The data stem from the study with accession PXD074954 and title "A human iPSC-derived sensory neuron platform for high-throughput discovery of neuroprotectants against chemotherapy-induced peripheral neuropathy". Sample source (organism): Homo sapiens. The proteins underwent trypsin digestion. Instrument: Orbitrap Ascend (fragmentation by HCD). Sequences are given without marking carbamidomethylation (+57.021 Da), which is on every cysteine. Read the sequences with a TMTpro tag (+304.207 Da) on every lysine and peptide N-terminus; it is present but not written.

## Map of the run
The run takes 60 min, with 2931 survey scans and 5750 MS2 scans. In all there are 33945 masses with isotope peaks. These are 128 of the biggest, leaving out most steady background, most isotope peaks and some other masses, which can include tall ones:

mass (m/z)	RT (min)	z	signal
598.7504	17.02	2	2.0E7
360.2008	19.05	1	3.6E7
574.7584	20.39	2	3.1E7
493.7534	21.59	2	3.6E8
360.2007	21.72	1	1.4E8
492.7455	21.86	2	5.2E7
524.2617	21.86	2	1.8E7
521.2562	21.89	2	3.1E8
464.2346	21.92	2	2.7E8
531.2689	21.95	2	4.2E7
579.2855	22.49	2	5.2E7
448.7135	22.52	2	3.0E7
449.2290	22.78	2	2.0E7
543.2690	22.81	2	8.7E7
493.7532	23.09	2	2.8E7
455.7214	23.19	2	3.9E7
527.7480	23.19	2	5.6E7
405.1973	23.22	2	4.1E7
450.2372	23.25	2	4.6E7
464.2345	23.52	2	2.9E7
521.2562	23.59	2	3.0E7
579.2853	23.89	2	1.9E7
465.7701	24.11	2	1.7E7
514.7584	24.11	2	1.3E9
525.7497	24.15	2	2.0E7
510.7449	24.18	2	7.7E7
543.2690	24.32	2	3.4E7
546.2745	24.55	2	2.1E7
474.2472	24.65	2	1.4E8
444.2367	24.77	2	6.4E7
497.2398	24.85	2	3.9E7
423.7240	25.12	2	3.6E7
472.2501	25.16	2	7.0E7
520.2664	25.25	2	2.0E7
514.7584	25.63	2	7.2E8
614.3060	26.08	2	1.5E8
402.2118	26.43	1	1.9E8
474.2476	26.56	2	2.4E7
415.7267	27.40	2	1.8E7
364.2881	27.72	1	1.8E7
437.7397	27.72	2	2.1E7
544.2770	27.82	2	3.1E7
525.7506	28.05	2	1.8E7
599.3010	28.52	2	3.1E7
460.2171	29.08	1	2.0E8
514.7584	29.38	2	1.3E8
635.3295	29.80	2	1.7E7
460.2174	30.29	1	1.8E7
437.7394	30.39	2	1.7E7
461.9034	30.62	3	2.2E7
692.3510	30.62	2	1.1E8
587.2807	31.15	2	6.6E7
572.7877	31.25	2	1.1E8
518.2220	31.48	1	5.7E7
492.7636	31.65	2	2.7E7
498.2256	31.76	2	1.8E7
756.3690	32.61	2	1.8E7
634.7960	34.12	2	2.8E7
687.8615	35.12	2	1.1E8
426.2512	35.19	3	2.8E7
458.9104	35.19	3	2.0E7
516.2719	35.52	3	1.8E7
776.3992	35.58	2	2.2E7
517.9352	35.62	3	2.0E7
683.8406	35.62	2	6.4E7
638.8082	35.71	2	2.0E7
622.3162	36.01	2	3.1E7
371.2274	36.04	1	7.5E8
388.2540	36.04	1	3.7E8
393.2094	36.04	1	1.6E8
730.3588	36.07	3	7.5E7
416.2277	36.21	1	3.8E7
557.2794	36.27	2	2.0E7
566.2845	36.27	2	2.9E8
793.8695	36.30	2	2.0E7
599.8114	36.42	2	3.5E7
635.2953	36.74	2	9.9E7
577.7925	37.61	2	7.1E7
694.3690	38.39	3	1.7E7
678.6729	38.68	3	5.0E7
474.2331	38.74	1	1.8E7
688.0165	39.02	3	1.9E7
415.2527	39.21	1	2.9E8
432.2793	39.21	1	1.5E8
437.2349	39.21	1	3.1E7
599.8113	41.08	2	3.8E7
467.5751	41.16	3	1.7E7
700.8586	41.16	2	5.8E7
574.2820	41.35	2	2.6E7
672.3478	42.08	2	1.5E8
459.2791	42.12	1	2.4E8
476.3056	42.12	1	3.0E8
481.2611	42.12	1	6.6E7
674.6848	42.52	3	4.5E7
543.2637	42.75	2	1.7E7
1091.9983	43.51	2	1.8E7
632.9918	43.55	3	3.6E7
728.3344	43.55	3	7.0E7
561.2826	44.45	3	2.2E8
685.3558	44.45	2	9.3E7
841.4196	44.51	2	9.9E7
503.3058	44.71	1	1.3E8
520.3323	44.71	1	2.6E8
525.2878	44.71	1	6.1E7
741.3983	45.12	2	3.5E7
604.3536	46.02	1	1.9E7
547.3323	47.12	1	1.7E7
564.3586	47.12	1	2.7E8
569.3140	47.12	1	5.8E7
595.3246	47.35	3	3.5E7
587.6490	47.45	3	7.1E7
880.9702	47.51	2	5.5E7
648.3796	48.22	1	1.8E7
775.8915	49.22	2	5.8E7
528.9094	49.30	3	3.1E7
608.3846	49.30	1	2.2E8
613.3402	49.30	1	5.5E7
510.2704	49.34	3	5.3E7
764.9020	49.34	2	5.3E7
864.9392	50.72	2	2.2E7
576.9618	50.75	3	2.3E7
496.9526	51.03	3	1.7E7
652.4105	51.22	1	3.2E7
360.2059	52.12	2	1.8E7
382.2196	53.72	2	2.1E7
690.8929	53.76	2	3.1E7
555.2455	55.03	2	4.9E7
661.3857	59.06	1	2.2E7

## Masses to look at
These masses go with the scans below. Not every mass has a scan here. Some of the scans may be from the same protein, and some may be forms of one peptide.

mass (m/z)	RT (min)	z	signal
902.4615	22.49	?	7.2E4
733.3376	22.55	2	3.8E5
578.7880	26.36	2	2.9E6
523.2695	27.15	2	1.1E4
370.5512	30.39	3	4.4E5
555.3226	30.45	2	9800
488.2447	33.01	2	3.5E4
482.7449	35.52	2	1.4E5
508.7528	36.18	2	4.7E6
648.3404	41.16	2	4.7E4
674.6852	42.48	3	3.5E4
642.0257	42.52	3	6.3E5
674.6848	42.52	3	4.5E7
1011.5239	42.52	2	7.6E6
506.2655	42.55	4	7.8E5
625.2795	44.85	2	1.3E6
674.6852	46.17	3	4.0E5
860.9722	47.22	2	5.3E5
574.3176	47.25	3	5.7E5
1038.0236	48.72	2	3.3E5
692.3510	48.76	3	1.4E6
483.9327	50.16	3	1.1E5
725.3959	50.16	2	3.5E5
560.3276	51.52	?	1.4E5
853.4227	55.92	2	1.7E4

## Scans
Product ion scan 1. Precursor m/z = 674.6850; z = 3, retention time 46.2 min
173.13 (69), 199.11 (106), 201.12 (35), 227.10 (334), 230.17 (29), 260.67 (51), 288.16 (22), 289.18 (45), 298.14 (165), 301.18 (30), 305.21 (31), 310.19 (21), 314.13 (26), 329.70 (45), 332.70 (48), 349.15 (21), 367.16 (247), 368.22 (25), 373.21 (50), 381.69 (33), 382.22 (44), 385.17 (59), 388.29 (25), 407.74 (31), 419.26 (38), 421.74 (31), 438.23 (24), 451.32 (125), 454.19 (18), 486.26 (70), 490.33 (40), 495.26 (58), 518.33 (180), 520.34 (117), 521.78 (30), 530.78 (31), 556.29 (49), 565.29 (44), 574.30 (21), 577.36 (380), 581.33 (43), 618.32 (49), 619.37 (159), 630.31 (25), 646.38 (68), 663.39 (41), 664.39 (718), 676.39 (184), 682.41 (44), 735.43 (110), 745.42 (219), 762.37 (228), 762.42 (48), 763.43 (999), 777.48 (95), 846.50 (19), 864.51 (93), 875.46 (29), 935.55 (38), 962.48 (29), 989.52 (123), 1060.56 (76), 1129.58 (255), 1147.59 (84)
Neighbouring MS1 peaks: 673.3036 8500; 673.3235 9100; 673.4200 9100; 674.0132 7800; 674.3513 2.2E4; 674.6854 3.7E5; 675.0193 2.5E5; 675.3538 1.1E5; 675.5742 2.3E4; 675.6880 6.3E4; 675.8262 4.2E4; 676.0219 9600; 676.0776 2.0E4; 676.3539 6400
Interpreted peaks:
173.13	int(VT-CO)
199.11	int(PE-CO)
201.12	int(VT)
227.10	int(PE)
260.67	y2-H3PO4^2
288.16	int(SIS)
289.18	y3-H3PO4^2
298.14	int(PEA)
305.21	tag ion
314.13	int(SPE)
332.70	y4-H3PO4^2
381.69	y4^2
385.17	int(SPEA)
419.26	b2
438.23	y5^2
451.32	y1
490.33	a3
518.33	b3
520.34	y2-H3PO4
577.36	y3-H3PO4
581.33	y9-H3PO4^2
618.32	y2
619.37	b4
630.31	y9^2
664.39	y4-H3PO4
676.39	b5
735.43	a6
745.42	b6-H2O
762.37	y4
763.43	b6
777.48	y5-H3PO4
864.51	y6-H3PO4
875.46	y5
935.55	y7-H3PO4
962.48	y6
989.52	b8
1060.56	b9
1129.58	b10-H2O
1147.59	b10
Putative peptide: GGVTGSPEASISGS(+79.97)K
Chance of being right: 99%
Also possible: none in contention

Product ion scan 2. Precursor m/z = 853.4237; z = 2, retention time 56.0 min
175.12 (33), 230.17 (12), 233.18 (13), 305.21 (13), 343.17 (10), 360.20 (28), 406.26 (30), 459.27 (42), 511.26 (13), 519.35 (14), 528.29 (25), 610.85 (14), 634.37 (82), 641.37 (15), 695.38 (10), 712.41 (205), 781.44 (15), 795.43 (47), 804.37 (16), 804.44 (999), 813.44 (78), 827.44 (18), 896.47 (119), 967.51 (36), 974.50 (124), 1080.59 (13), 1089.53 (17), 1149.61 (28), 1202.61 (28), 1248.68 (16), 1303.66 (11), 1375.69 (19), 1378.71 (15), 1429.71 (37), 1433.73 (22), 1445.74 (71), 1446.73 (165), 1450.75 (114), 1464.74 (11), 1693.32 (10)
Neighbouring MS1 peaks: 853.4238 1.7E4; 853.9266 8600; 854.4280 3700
Interpreted peaks:
175.12	y1
305.21	tag ion
343.17	y3-NH3
360.20	y3
406.26	b1
459.27	y4
519.35	b2
528.29	y5-H3PO4
634.37	b3
641.37	y6-H3PO4
712.41	y7-H3PO4
781.44	b4
804.44	precursor-H3PO4^2
827.44	y8-H3PO4
896.47	b5
967.51	b6
974.50	y9-H3PO4
1080.59	b7
1089.53	y10-H3PO4
1149.61	b8-H3PO4
1202.61	y11-H3PO4
1248.68	b9-H3PO4
Putative peptide: TLDFDALS(+79.97)VGQR
Chance of being right: 99%
Also possible: none in contention

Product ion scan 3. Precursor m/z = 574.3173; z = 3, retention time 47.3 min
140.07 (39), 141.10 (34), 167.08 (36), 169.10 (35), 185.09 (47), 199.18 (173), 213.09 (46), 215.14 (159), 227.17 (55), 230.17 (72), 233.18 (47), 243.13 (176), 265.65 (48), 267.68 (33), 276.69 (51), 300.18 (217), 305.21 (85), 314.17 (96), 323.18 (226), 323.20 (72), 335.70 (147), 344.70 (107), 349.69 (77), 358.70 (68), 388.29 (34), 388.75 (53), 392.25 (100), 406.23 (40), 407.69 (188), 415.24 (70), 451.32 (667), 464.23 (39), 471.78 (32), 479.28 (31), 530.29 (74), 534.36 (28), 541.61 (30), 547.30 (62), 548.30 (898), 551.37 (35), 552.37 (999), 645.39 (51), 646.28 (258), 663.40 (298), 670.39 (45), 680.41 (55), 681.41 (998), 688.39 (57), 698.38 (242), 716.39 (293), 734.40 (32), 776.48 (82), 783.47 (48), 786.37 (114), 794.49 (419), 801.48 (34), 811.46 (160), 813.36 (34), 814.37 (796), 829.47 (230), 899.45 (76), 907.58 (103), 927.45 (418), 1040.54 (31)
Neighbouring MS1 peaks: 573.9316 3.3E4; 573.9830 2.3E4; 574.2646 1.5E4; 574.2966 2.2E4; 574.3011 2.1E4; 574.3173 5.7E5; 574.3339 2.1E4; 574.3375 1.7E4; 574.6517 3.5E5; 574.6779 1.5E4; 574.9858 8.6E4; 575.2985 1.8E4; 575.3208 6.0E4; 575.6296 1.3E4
Interpreted peaks:
141.10	int(PA-CO)
169.10	int(PA)
199.18	int(LI-CO)
215.14	int(IE-CO)
227.17	int(LI)
243.13	int(IE)
267.68	y2-H2O^2
276.69	y2^2
305.21	tag ion
388.75	y4-H2O^2
392.25	b1
451.32	y1
479.28	b2
534.36	y2-H2O
548.30	b3-H3PO4
552.37	y2
646.28	b3
663.40	y3-H2O
681.41	y3
716.39	b5-H3PO4
776.48	y4-H2O
786.37	a5
794.49	y4
814.37	b5
829.47	b6-H3PO4
899.45	a6
907.58	y5
927.45	b6
1040.54	b7
Putative peptide: SSS(+79.97)PALIETK
Chance of being right: 95%
Also possible: none in contention

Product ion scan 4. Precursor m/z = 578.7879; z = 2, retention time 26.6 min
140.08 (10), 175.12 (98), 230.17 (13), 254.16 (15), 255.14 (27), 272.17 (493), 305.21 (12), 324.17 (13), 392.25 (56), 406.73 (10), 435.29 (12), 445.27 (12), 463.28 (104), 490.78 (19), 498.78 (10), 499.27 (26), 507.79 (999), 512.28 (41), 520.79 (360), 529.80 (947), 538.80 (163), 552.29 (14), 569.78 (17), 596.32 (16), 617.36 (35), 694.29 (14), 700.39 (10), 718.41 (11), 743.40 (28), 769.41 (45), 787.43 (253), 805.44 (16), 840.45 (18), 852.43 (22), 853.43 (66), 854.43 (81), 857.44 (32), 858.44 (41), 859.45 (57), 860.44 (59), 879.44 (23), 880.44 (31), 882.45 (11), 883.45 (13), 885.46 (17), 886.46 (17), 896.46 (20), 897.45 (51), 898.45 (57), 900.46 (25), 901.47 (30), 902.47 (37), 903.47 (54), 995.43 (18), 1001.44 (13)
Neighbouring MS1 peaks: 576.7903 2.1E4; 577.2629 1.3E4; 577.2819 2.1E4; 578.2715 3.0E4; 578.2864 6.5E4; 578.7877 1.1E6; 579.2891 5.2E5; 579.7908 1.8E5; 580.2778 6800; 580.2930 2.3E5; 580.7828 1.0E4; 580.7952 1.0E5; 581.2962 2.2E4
Interpreted peaks:
175.12	y1
254.16	y2-H2O
255.14	y2-NH3
272.17	y2
305.21	tag ion
392.25	b1
435.29	a2
445.27	b2-H2O
463.28	b2
529.80	precursor-H3PO4^2
569.78	precursor-H2O^2
596.32	y6-H3PO4
617.36	b4
694.29	y6
700.39	b5-H2O
718.41	b5
787.43	b6-H3PO4
Putative peptide: SAPGTS(+79.97)PR
Chance of being right: 99%
Also possible: none in contention

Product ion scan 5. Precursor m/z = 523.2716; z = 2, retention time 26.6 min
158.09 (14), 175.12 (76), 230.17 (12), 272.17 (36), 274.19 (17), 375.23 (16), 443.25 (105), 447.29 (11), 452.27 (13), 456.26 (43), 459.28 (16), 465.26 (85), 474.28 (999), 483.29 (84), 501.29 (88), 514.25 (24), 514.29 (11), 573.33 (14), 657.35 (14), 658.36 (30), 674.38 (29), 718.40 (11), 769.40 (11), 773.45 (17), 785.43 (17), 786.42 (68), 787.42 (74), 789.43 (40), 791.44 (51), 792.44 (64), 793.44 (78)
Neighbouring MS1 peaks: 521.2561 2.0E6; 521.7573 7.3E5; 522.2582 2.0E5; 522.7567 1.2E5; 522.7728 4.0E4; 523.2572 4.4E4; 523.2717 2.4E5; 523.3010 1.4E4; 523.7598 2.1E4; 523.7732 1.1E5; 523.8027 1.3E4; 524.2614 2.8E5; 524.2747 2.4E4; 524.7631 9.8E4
Interpreted peaks:
158.09	y1-NH3
175.12	y1
274.19	y2
375.23	y3
447.29	b2
474.28	precursor-H3PO4^2
573.33	b4-H3PO4
674.38	b5-H3PO4
773.45	b6-H3PO4
Putative peptide: AAGS(+79.97)TVR
Chance of being right: 95%
Also possible: none in contention

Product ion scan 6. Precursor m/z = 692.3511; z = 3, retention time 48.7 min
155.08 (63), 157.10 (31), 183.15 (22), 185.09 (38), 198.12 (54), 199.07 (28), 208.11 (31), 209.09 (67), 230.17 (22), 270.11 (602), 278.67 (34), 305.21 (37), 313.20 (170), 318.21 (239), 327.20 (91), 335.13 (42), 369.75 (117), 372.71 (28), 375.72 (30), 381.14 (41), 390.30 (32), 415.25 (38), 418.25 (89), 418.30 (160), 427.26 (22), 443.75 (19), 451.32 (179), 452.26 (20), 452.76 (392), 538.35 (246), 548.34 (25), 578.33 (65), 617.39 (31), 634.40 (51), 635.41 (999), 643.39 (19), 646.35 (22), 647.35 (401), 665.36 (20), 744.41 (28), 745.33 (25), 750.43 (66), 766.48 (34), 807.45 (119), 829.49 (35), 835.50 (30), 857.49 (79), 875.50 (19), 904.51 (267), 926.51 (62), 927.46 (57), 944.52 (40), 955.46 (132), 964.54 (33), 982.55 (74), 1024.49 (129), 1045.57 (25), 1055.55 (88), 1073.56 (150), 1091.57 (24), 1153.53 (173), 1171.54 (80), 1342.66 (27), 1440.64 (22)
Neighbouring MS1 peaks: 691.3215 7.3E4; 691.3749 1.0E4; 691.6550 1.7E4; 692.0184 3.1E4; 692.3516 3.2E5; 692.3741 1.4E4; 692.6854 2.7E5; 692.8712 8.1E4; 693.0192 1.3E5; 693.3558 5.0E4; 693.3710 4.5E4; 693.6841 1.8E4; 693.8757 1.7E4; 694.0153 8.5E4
Interpreted peaks:
155.08	int(PG)
157.10	int(PS-CO)
185.09	int(PS)
270.11	int(PGD)
305.21	tag ion
318.21	y3^2
375.72	y4^2
390.30	a1
418.30	b1
443.75	y6-H2O^2
451.32	y1
452.76	y6^2
538.35	y2
578.33	b2
617.39	y3-H2O
635.41	y3
647.35	b3-H3PO4
744.41	b4-H3PO4
745.33	b3
750.43	y4
807.45	y5
857.49	b5-H3PO4
904.51	y6
927.46	a5
944.52	b6-H3PO4
955.46	b5
1024.49	b6-H2O
1073.56	b7-H3PO4
1153.53	b7-H2O
1171.54	b7
1342.66	b10-H3PO4
1440.64	b10
Putative peptide: LCS(+79.97)PLSEPGDPSK
Chance of being right: 99%
Also possible: none in contention

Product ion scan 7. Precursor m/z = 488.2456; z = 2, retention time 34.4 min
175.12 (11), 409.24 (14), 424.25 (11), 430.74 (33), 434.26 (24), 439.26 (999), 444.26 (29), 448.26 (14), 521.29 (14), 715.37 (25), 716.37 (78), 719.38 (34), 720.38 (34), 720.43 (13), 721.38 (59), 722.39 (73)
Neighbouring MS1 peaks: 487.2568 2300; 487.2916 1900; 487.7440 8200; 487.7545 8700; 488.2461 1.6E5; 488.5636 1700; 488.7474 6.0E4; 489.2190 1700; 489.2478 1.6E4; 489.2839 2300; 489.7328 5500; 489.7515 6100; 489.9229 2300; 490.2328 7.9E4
Interpreted peaks: none made
Putative peptide: no confident match

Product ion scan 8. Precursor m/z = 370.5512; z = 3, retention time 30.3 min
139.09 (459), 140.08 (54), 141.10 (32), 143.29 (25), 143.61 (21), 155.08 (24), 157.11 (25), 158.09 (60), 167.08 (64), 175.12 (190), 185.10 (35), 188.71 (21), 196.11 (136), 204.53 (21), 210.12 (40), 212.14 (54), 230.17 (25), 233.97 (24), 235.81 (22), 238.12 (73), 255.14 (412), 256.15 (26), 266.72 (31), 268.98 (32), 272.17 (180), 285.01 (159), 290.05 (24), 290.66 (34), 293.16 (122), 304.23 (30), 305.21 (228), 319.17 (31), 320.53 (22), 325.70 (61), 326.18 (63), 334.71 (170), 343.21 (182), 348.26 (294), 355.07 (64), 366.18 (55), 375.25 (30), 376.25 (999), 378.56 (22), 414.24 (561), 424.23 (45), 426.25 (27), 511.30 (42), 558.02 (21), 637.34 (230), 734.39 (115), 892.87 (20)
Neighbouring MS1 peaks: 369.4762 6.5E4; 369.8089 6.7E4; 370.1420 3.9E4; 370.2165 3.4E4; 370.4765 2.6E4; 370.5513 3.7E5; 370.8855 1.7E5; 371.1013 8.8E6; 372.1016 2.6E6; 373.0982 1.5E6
Interpreted peaks:
139.09	int(S(-18.01)P-CO)
155.08	int(PG)
157.11	y1-H2O
158.09	y1-NH3
167.08	int(S(-18.01)P)
175.12	y1
238.12	int(S(-18.01)PA)
255.14	y2-NH3
256.15	y5^2
272.17	y2
290.66	y6^2
305.21	tag ion
319.17	y7^2
326.18	y3-NH3
343.21	y3
348.26	a1
376.25	b1
414.24	y4
511.30	y5
637.34	y7
734.39	y8
Putative peptide: APGS(-18.01)PAAPR
Chance of being right: 90%
Also possible: none in contention

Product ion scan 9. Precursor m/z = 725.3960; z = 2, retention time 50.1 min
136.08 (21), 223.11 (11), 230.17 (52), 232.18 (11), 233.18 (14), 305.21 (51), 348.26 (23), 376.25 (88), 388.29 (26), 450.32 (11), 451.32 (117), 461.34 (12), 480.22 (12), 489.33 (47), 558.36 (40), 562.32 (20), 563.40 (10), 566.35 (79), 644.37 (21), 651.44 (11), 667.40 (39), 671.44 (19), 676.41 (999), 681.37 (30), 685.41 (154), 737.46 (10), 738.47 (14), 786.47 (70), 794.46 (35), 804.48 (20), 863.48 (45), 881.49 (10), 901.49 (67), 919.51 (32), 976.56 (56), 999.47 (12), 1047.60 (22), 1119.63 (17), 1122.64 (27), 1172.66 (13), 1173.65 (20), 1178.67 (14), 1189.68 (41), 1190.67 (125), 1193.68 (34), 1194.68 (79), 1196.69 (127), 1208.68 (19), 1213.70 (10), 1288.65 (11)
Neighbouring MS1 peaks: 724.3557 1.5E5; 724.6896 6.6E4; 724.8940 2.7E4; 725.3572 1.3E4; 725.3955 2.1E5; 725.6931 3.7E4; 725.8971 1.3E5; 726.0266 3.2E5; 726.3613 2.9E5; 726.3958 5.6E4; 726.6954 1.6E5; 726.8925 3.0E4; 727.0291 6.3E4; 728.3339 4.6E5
Interpreted peaks:
305.21	tag ion
348.26	a1
376.25	b1
451.32	y1
461.34	a2
489.33	b2
558.36	b3-H3PO4
566.35	y2
671.44	b4-H3PO4
676.41	precursor-H3PO4^2
681.37	y3
786.47	b5-H3PO4
794.46	y4
863.48	y5-H3PO4
901.49	b6-H3PO4
976.56	y6-H3PO4
999.47	b6
Putative peptide: ALS(+79.97)LDDK
Chance of being right: 99%
Also possible: none in contention

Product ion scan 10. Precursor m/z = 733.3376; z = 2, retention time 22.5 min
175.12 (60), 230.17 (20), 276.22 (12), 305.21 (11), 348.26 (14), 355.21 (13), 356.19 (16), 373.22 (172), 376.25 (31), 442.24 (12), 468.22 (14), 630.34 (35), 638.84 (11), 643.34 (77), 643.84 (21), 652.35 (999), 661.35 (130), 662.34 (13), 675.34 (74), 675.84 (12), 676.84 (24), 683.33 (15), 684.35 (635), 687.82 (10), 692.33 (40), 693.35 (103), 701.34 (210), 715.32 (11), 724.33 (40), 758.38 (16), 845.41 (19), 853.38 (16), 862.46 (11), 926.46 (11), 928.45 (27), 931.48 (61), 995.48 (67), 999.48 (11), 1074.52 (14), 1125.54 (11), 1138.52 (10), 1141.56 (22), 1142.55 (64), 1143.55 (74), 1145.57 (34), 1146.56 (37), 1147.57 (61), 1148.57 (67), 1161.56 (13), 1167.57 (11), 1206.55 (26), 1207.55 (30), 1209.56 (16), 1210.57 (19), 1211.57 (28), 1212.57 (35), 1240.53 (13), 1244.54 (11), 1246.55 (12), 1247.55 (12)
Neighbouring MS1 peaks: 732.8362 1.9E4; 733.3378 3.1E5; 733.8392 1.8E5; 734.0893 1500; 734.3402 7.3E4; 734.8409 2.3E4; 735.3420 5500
Interpreted peaks:
175.12	y1
305.21	tag ion
348.26	a1
355.21	y3-H2O
356.19	y3-NH3
373.22	y3
376.25	b1
442.24	y4-H3PO4
684.35	precursor-H3PO4^2
693.35	b4-H2O
701.34	precursor-CH4SO^2
724.33	precursor-H2O^2
758.38	y7-H3PO4
845.41	y8-H3PO4
862.46	b6-CH4SO
926.46	b6
995.48	b7-H3PO4
Putative peptide: AM(+15.99)STSQS(+79.97)PTR
Chance of being right: 60%
Also possible: AM(+15.99)ST(+79.97)SQSPTR [30%]; AM(+15.99)S(+79.97)TSQSPTR [10%]
Same sequence; the site is what is uncertain.

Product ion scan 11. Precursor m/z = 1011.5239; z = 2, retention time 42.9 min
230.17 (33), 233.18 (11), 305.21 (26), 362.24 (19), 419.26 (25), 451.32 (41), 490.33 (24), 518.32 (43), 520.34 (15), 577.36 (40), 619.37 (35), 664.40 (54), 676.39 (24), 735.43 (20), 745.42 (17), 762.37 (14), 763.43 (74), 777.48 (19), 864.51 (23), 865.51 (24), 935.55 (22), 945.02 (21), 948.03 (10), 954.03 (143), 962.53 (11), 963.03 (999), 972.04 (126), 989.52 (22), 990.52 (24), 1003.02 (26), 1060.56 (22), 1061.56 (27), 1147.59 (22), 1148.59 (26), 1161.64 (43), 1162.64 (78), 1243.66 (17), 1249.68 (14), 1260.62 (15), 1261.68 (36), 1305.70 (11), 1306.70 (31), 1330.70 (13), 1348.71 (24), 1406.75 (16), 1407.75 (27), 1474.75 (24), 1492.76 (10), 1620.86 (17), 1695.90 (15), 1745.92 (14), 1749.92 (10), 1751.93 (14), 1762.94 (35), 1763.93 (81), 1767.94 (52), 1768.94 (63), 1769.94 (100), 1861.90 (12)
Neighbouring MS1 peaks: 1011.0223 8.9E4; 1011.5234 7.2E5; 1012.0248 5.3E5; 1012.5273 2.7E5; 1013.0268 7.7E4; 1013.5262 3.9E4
Same neutral mass as scan 1, at another charge, but 3 min earlier. Shared peaks include scan 1's b4, b5, b6, b8, b9, b10, y1 and y4.
Interpreted peaks:
305.21	tag ion
362.24	b1
419.26	b2
451.32	y1
490.33	a3
518.32	b3
520.34	y2-H3PO4
577.36	y3-H3PO4
619.37	b4
664.40	y4-H3PO4
676.39	b5
735.43	a6
745.42	b6-H2O
762.37	y4
763.43	b6
777.48	y5-H3PO4
864.51	y6-H3PO4
865.51	y6-H3PO4+i
935.55	y7-H3PO4
962.53	precursor-H3PO4^2
989.52	b8
990.52	b8+i
1060.56	b9
1061.56	b9+i
1147.59	b10
1148.59	b10+i
1161.64	y9-H3PO4
1305.70	y11-H3PO4
1406.75	y12-H3PO4
Putative peptide: GGVTGSPEASISGS(+79.97)K
Chance of being right: 95%
Also possible: GGVTGSPEASIS(+79.97)GSK [5%]
Same sequence; the site is what is uncertain.

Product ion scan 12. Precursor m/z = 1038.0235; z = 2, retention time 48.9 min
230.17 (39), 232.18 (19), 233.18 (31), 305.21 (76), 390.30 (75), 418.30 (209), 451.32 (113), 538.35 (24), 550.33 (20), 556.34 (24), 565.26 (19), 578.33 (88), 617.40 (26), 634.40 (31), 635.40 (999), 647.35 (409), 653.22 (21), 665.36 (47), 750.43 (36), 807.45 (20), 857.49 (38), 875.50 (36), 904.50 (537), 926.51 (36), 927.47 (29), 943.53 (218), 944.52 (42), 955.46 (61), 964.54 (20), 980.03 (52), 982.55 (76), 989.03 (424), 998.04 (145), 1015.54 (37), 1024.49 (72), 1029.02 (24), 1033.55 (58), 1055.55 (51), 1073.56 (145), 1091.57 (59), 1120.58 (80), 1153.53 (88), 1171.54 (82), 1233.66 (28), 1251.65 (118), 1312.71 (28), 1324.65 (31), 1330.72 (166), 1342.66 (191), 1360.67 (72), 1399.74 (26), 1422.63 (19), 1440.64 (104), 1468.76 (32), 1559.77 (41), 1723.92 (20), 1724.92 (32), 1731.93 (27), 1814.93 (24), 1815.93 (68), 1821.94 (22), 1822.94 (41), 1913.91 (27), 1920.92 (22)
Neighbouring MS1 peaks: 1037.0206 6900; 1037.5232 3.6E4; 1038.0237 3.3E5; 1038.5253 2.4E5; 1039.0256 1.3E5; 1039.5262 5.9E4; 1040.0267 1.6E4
The same neutral mass as scan 6, in a different charge state and at about the same time. The peaks in common include scan 6's b7, b10, y1, y2, y3, y4, y5 and y6.
Interpreted peaks:
305.21	tag ion
390.30	a1
418.30	b1
451.32	y1
538.35	y2
550.33	a2
578.33	b2
617.40	y3-H2O
635.40	y3
647.35	b3-H3PO4
750.43	y4
807.45	y5
857.49	b5-H3PO4
904.50	y6
927.47	a5
944.52	b6-H3PO4
955.46	b5
989.03	precursor-H3PO4^2
1015.54	y7-H2O
1024.49	b6-H2O
1029.02	precursor-H2O^2
1033.55	y7
1073.56	b7-H3PO4
1120.58	y8
1153.53	b7-H2O
1171.54	b7
1233.66	y9
1312.71	y10-H2O
1330.72	y10
1342.66	b10-H3PO4
1399.74	y11-H3PO4
1422.63	b10-H2O
1440.64	b10
1559.77	y12-H3PO4
Putative peptide: LCS(+79.97)PLSEPGDPSK
Chance of being right: 99%
Also possible: none in contention

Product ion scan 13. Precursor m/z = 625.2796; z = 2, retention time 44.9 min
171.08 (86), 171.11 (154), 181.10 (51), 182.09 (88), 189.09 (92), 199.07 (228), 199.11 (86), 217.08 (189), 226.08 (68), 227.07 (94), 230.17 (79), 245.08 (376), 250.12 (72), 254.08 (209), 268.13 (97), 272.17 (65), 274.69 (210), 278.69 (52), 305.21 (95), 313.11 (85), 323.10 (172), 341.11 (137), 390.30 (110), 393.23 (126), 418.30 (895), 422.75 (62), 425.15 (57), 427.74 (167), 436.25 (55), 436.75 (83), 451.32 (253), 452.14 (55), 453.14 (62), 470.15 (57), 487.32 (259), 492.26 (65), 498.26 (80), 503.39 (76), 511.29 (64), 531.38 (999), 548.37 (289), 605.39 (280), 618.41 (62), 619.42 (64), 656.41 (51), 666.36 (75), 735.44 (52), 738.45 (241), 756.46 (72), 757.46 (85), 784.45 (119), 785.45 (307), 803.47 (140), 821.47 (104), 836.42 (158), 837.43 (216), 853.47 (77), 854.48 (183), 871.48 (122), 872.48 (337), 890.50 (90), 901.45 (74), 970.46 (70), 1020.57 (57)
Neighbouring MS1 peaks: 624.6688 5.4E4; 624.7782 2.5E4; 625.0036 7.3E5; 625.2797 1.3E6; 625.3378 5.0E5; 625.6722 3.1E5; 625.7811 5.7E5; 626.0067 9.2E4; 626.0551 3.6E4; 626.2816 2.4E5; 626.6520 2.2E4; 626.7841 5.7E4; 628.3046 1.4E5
Interpreted peaks:
245.08	y2-H2O
305.21	tag ion
390.30	a1
418.30	b1
503.39	a2
531.38	b2
618.41	b3
Putative peptide: LISSDS(+79.97)ED
Chance of being right: 45%
Also possible: LISS(+79.97)DSED [40%]
Same sequence; the site is what is uncertain.

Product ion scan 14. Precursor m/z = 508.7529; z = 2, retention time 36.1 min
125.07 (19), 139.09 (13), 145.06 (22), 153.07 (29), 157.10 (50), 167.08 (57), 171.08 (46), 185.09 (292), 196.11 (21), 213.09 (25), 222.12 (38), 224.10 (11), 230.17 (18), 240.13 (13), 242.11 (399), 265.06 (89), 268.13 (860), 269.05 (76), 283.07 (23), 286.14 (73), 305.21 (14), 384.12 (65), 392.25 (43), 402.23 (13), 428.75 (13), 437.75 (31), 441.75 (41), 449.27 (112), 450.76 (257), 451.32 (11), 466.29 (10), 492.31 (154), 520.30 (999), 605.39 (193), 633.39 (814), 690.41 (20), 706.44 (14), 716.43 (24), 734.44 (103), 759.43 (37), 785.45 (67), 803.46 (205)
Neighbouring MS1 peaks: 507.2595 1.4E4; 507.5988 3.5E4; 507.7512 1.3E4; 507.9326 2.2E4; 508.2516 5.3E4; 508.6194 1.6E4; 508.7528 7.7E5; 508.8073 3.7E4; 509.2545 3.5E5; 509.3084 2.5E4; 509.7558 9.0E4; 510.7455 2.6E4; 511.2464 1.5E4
Interpreted peaks:
185.09	y2-H3PO4
265.06	y2-H2O
269.05	int(TS(+79.97))
283.07	y2
286.14	y3-H3PO4
305.21	tag ion
384.12	y3
392.25	b1
449.27	b2
492.31	a3
520.30	b3
605.39	a4
633.39	b4
706.44	a5
716.43	b5-H2O
734.44	b5
803.46	b6-H3PO4
Putative peptide: SGAITS(+79.97)P
Chance of being right: 99%
Also possible: none in contention

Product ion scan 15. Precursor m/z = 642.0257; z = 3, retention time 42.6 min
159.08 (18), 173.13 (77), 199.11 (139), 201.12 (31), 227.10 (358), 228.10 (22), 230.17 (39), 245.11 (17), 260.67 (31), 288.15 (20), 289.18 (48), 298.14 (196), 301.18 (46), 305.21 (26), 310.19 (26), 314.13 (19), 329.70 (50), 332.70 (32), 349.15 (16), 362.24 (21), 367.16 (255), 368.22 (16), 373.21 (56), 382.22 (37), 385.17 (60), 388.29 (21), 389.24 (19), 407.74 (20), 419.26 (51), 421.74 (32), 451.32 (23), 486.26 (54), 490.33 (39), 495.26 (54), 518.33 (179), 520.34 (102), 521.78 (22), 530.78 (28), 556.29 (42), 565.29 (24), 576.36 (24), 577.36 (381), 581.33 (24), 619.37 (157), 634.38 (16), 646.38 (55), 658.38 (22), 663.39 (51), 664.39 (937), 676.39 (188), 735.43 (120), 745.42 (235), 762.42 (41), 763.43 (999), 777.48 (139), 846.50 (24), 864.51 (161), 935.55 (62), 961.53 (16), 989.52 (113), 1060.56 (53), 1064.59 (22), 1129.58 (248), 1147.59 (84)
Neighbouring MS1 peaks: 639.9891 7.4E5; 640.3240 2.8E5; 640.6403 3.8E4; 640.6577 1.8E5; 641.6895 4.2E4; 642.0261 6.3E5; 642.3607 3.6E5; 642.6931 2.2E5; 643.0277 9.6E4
Relative to scan 1, the neutral mass is about 97.98 Da lighter. The peaks in common include scan 1's b3, b4, b5, b6, b8, b9, b10 and y1. Shifted by that mass, divided by the ion's charge: scan 1's y2 to 520.34, y4 to 664.39, y4^2 to 332.70, y5 to 777.48, y5^2 to 389.24.
Interpreted peaks:
159.08	int(TG)
173.13	int(VT-CO)
199.11	int(PE-CO)
201.12	int(VT)
227.10	int(PE)
260.67	y2^2
288.15	int(SIS)
289.18	y3^2
298.14	int(PEA)
305.21	tag ion
314.13	int(SPE)
332.70	y4^2
362.24	b1
385.17	int(SPEA)
389.24	y5^2
419.26	b2
451.32	y1
490.33	a3
518.33	b3
520.34	y2
577.36	y3
581.33	y9^2
619.37	b4
646.38	y4-H2O
658.38	b5-H2O
664.39	y4
676.39	b5
735.43	a6
745.42	b6-H2O
763.43	b6
777.48	y5
846.50	y6-H2O
864.51	y6
935.55	y7
961.53	a8
989.52	b8
1060.56	b9
1064.59	y8
1129.58	b10-H2O
1147.59	b10
Putative peptide: GGVTGSPEASISGS(-18.01)K
Chance of being right: 90%
Also possible: none in contention

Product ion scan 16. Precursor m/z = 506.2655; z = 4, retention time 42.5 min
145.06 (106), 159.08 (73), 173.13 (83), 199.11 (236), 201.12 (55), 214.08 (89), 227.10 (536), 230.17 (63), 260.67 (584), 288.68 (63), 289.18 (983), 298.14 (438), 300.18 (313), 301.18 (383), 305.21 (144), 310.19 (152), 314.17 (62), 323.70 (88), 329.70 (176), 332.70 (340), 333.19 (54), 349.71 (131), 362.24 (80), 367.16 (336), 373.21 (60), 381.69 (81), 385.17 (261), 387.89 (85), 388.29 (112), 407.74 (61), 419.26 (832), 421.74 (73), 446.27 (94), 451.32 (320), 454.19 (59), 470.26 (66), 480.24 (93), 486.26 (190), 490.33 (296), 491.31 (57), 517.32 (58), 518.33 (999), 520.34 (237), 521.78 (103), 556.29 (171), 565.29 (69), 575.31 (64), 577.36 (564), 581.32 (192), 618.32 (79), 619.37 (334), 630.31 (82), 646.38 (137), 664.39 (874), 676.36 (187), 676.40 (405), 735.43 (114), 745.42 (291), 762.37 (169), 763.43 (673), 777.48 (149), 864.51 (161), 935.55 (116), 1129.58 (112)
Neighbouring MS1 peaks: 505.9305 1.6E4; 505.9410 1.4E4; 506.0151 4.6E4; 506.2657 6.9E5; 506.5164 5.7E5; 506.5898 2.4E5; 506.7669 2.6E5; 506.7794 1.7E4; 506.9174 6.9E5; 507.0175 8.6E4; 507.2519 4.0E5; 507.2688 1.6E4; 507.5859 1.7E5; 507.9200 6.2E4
The same neutral mass as scan 1, at another charge, but 4 min earlier. The peaks in common include scan 1's b4, b5, b6, y1, y2, y4, y4^2 and y9^2.
Interpreted peaks:
145.06	int(GS)
159.08	int(TG)
173.13	int(VT-CO)
199.11	int(PE-CO)
201.12	int(VT)
227.10	int(PE)
260.67	y2-H3PO4^2
289.18	y3-H3PO4^2
298.14	int(PEA)
305.21	tag ion
332.70	y4-H3PO4^2
362.24	b1
381.69	y4^2
385.17	int(SPEA)
419.26	b2
451.32	y1
490.33	a3
518.33	b3
520.34	y2-H3PO4
577.36	y3-H3PO4
581.32	y9-H3PO4^2
618.32	y2
619.37	b4
630.31	y9^2
664.39	y4-H3PO4
676.40	b5
735.43	a6
745.42	b6-H2O
762.37	y4
763.43	b6
777.48	y5-H3PO4
864.51	y6-H3PO4
935.55	y7-H3PO4
1129.58	b10-H2O
Putative peptide: GGVTGSPEASISGS(+79.97)K
Chance of being right: 99%
Also possible: none in contention

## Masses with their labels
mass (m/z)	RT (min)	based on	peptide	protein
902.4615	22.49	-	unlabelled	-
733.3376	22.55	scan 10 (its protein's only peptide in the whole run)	AM(+15.99)STSQS(+79.97)PTR (site uncertain)	ZKSCAN8 (rests on one peptide)
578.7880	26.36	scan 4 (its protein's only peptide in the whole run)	SAPGTS(+79.97)PR	MLLT1 (rests on one peptide)
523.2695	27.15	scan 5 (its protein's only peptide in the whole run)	AAGS(+79.97)TVR	SEC61B (rests on one peptide)
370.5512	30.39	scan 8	APGS(-18.01)PAAPR	NPDC1
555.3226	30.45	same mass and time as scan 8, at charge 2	APGS(-18.01)PAAPR	NPDC1
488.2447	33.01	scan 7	unlabelled	-
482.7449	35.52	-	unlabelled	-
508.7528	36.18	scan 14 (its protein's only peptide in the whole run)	SGAITS(+79.97)P	FAM76A (rests on one peptide)
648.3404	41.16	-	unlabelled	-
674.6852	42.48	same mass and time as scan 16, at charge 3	GGVTGSPEASISGS(+79.97)K	AHNAK
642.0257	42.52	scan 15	GGVTGSPEASISGS(-18.01)K	AHNAK
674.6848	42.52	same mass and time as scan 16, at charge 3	GGVTGSPEASISGS(+79.97)K	AHNAK
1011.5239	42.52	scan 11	GGVTGSPEASISGS(+79.97)K (site uncertain)	AHNAK
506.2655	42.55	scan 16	GGVTGSPEASISGS(+79.97)K	AHNAK
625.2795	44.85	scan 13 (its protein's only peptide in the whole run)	LISSDS(+79.97)ED (site uncertain)	TERF1 (rests on one peptide)
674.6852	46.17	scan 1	GGVTGSPEASISGS(+79.97)K	AHNAK
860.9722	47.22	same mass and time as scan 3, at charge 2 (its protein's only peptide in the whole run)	SSS(+79.97)PALIETK	ADCY3 (rests on one peptide)
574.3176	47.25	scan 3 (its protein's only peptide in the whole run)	SSS(+79.97)PALIETK	ADCY3 (rests on one peptide)
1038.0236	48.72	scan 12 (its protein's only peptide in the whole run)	LCS(+79.97)PLSEPGDPSK	ZNF318 (rests on one peptide)
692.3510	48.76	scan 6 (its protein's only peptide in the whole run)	LCS(+79.97)PLSEPGDPSK	ZNF318 (rests on one peptide)
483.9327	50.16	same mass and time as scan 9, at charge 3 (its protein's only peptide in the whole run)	ALS(+79.97)LDDK	INPP5E (rests on one peptide)
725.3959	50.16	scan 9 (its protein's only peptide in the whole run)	ALS(+79.97)LDDK	INPP5E (rests on one peptide)
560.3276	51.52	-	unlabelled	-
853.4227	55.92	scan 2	TLDFDALS(+79.97)VGQR	DPYSL3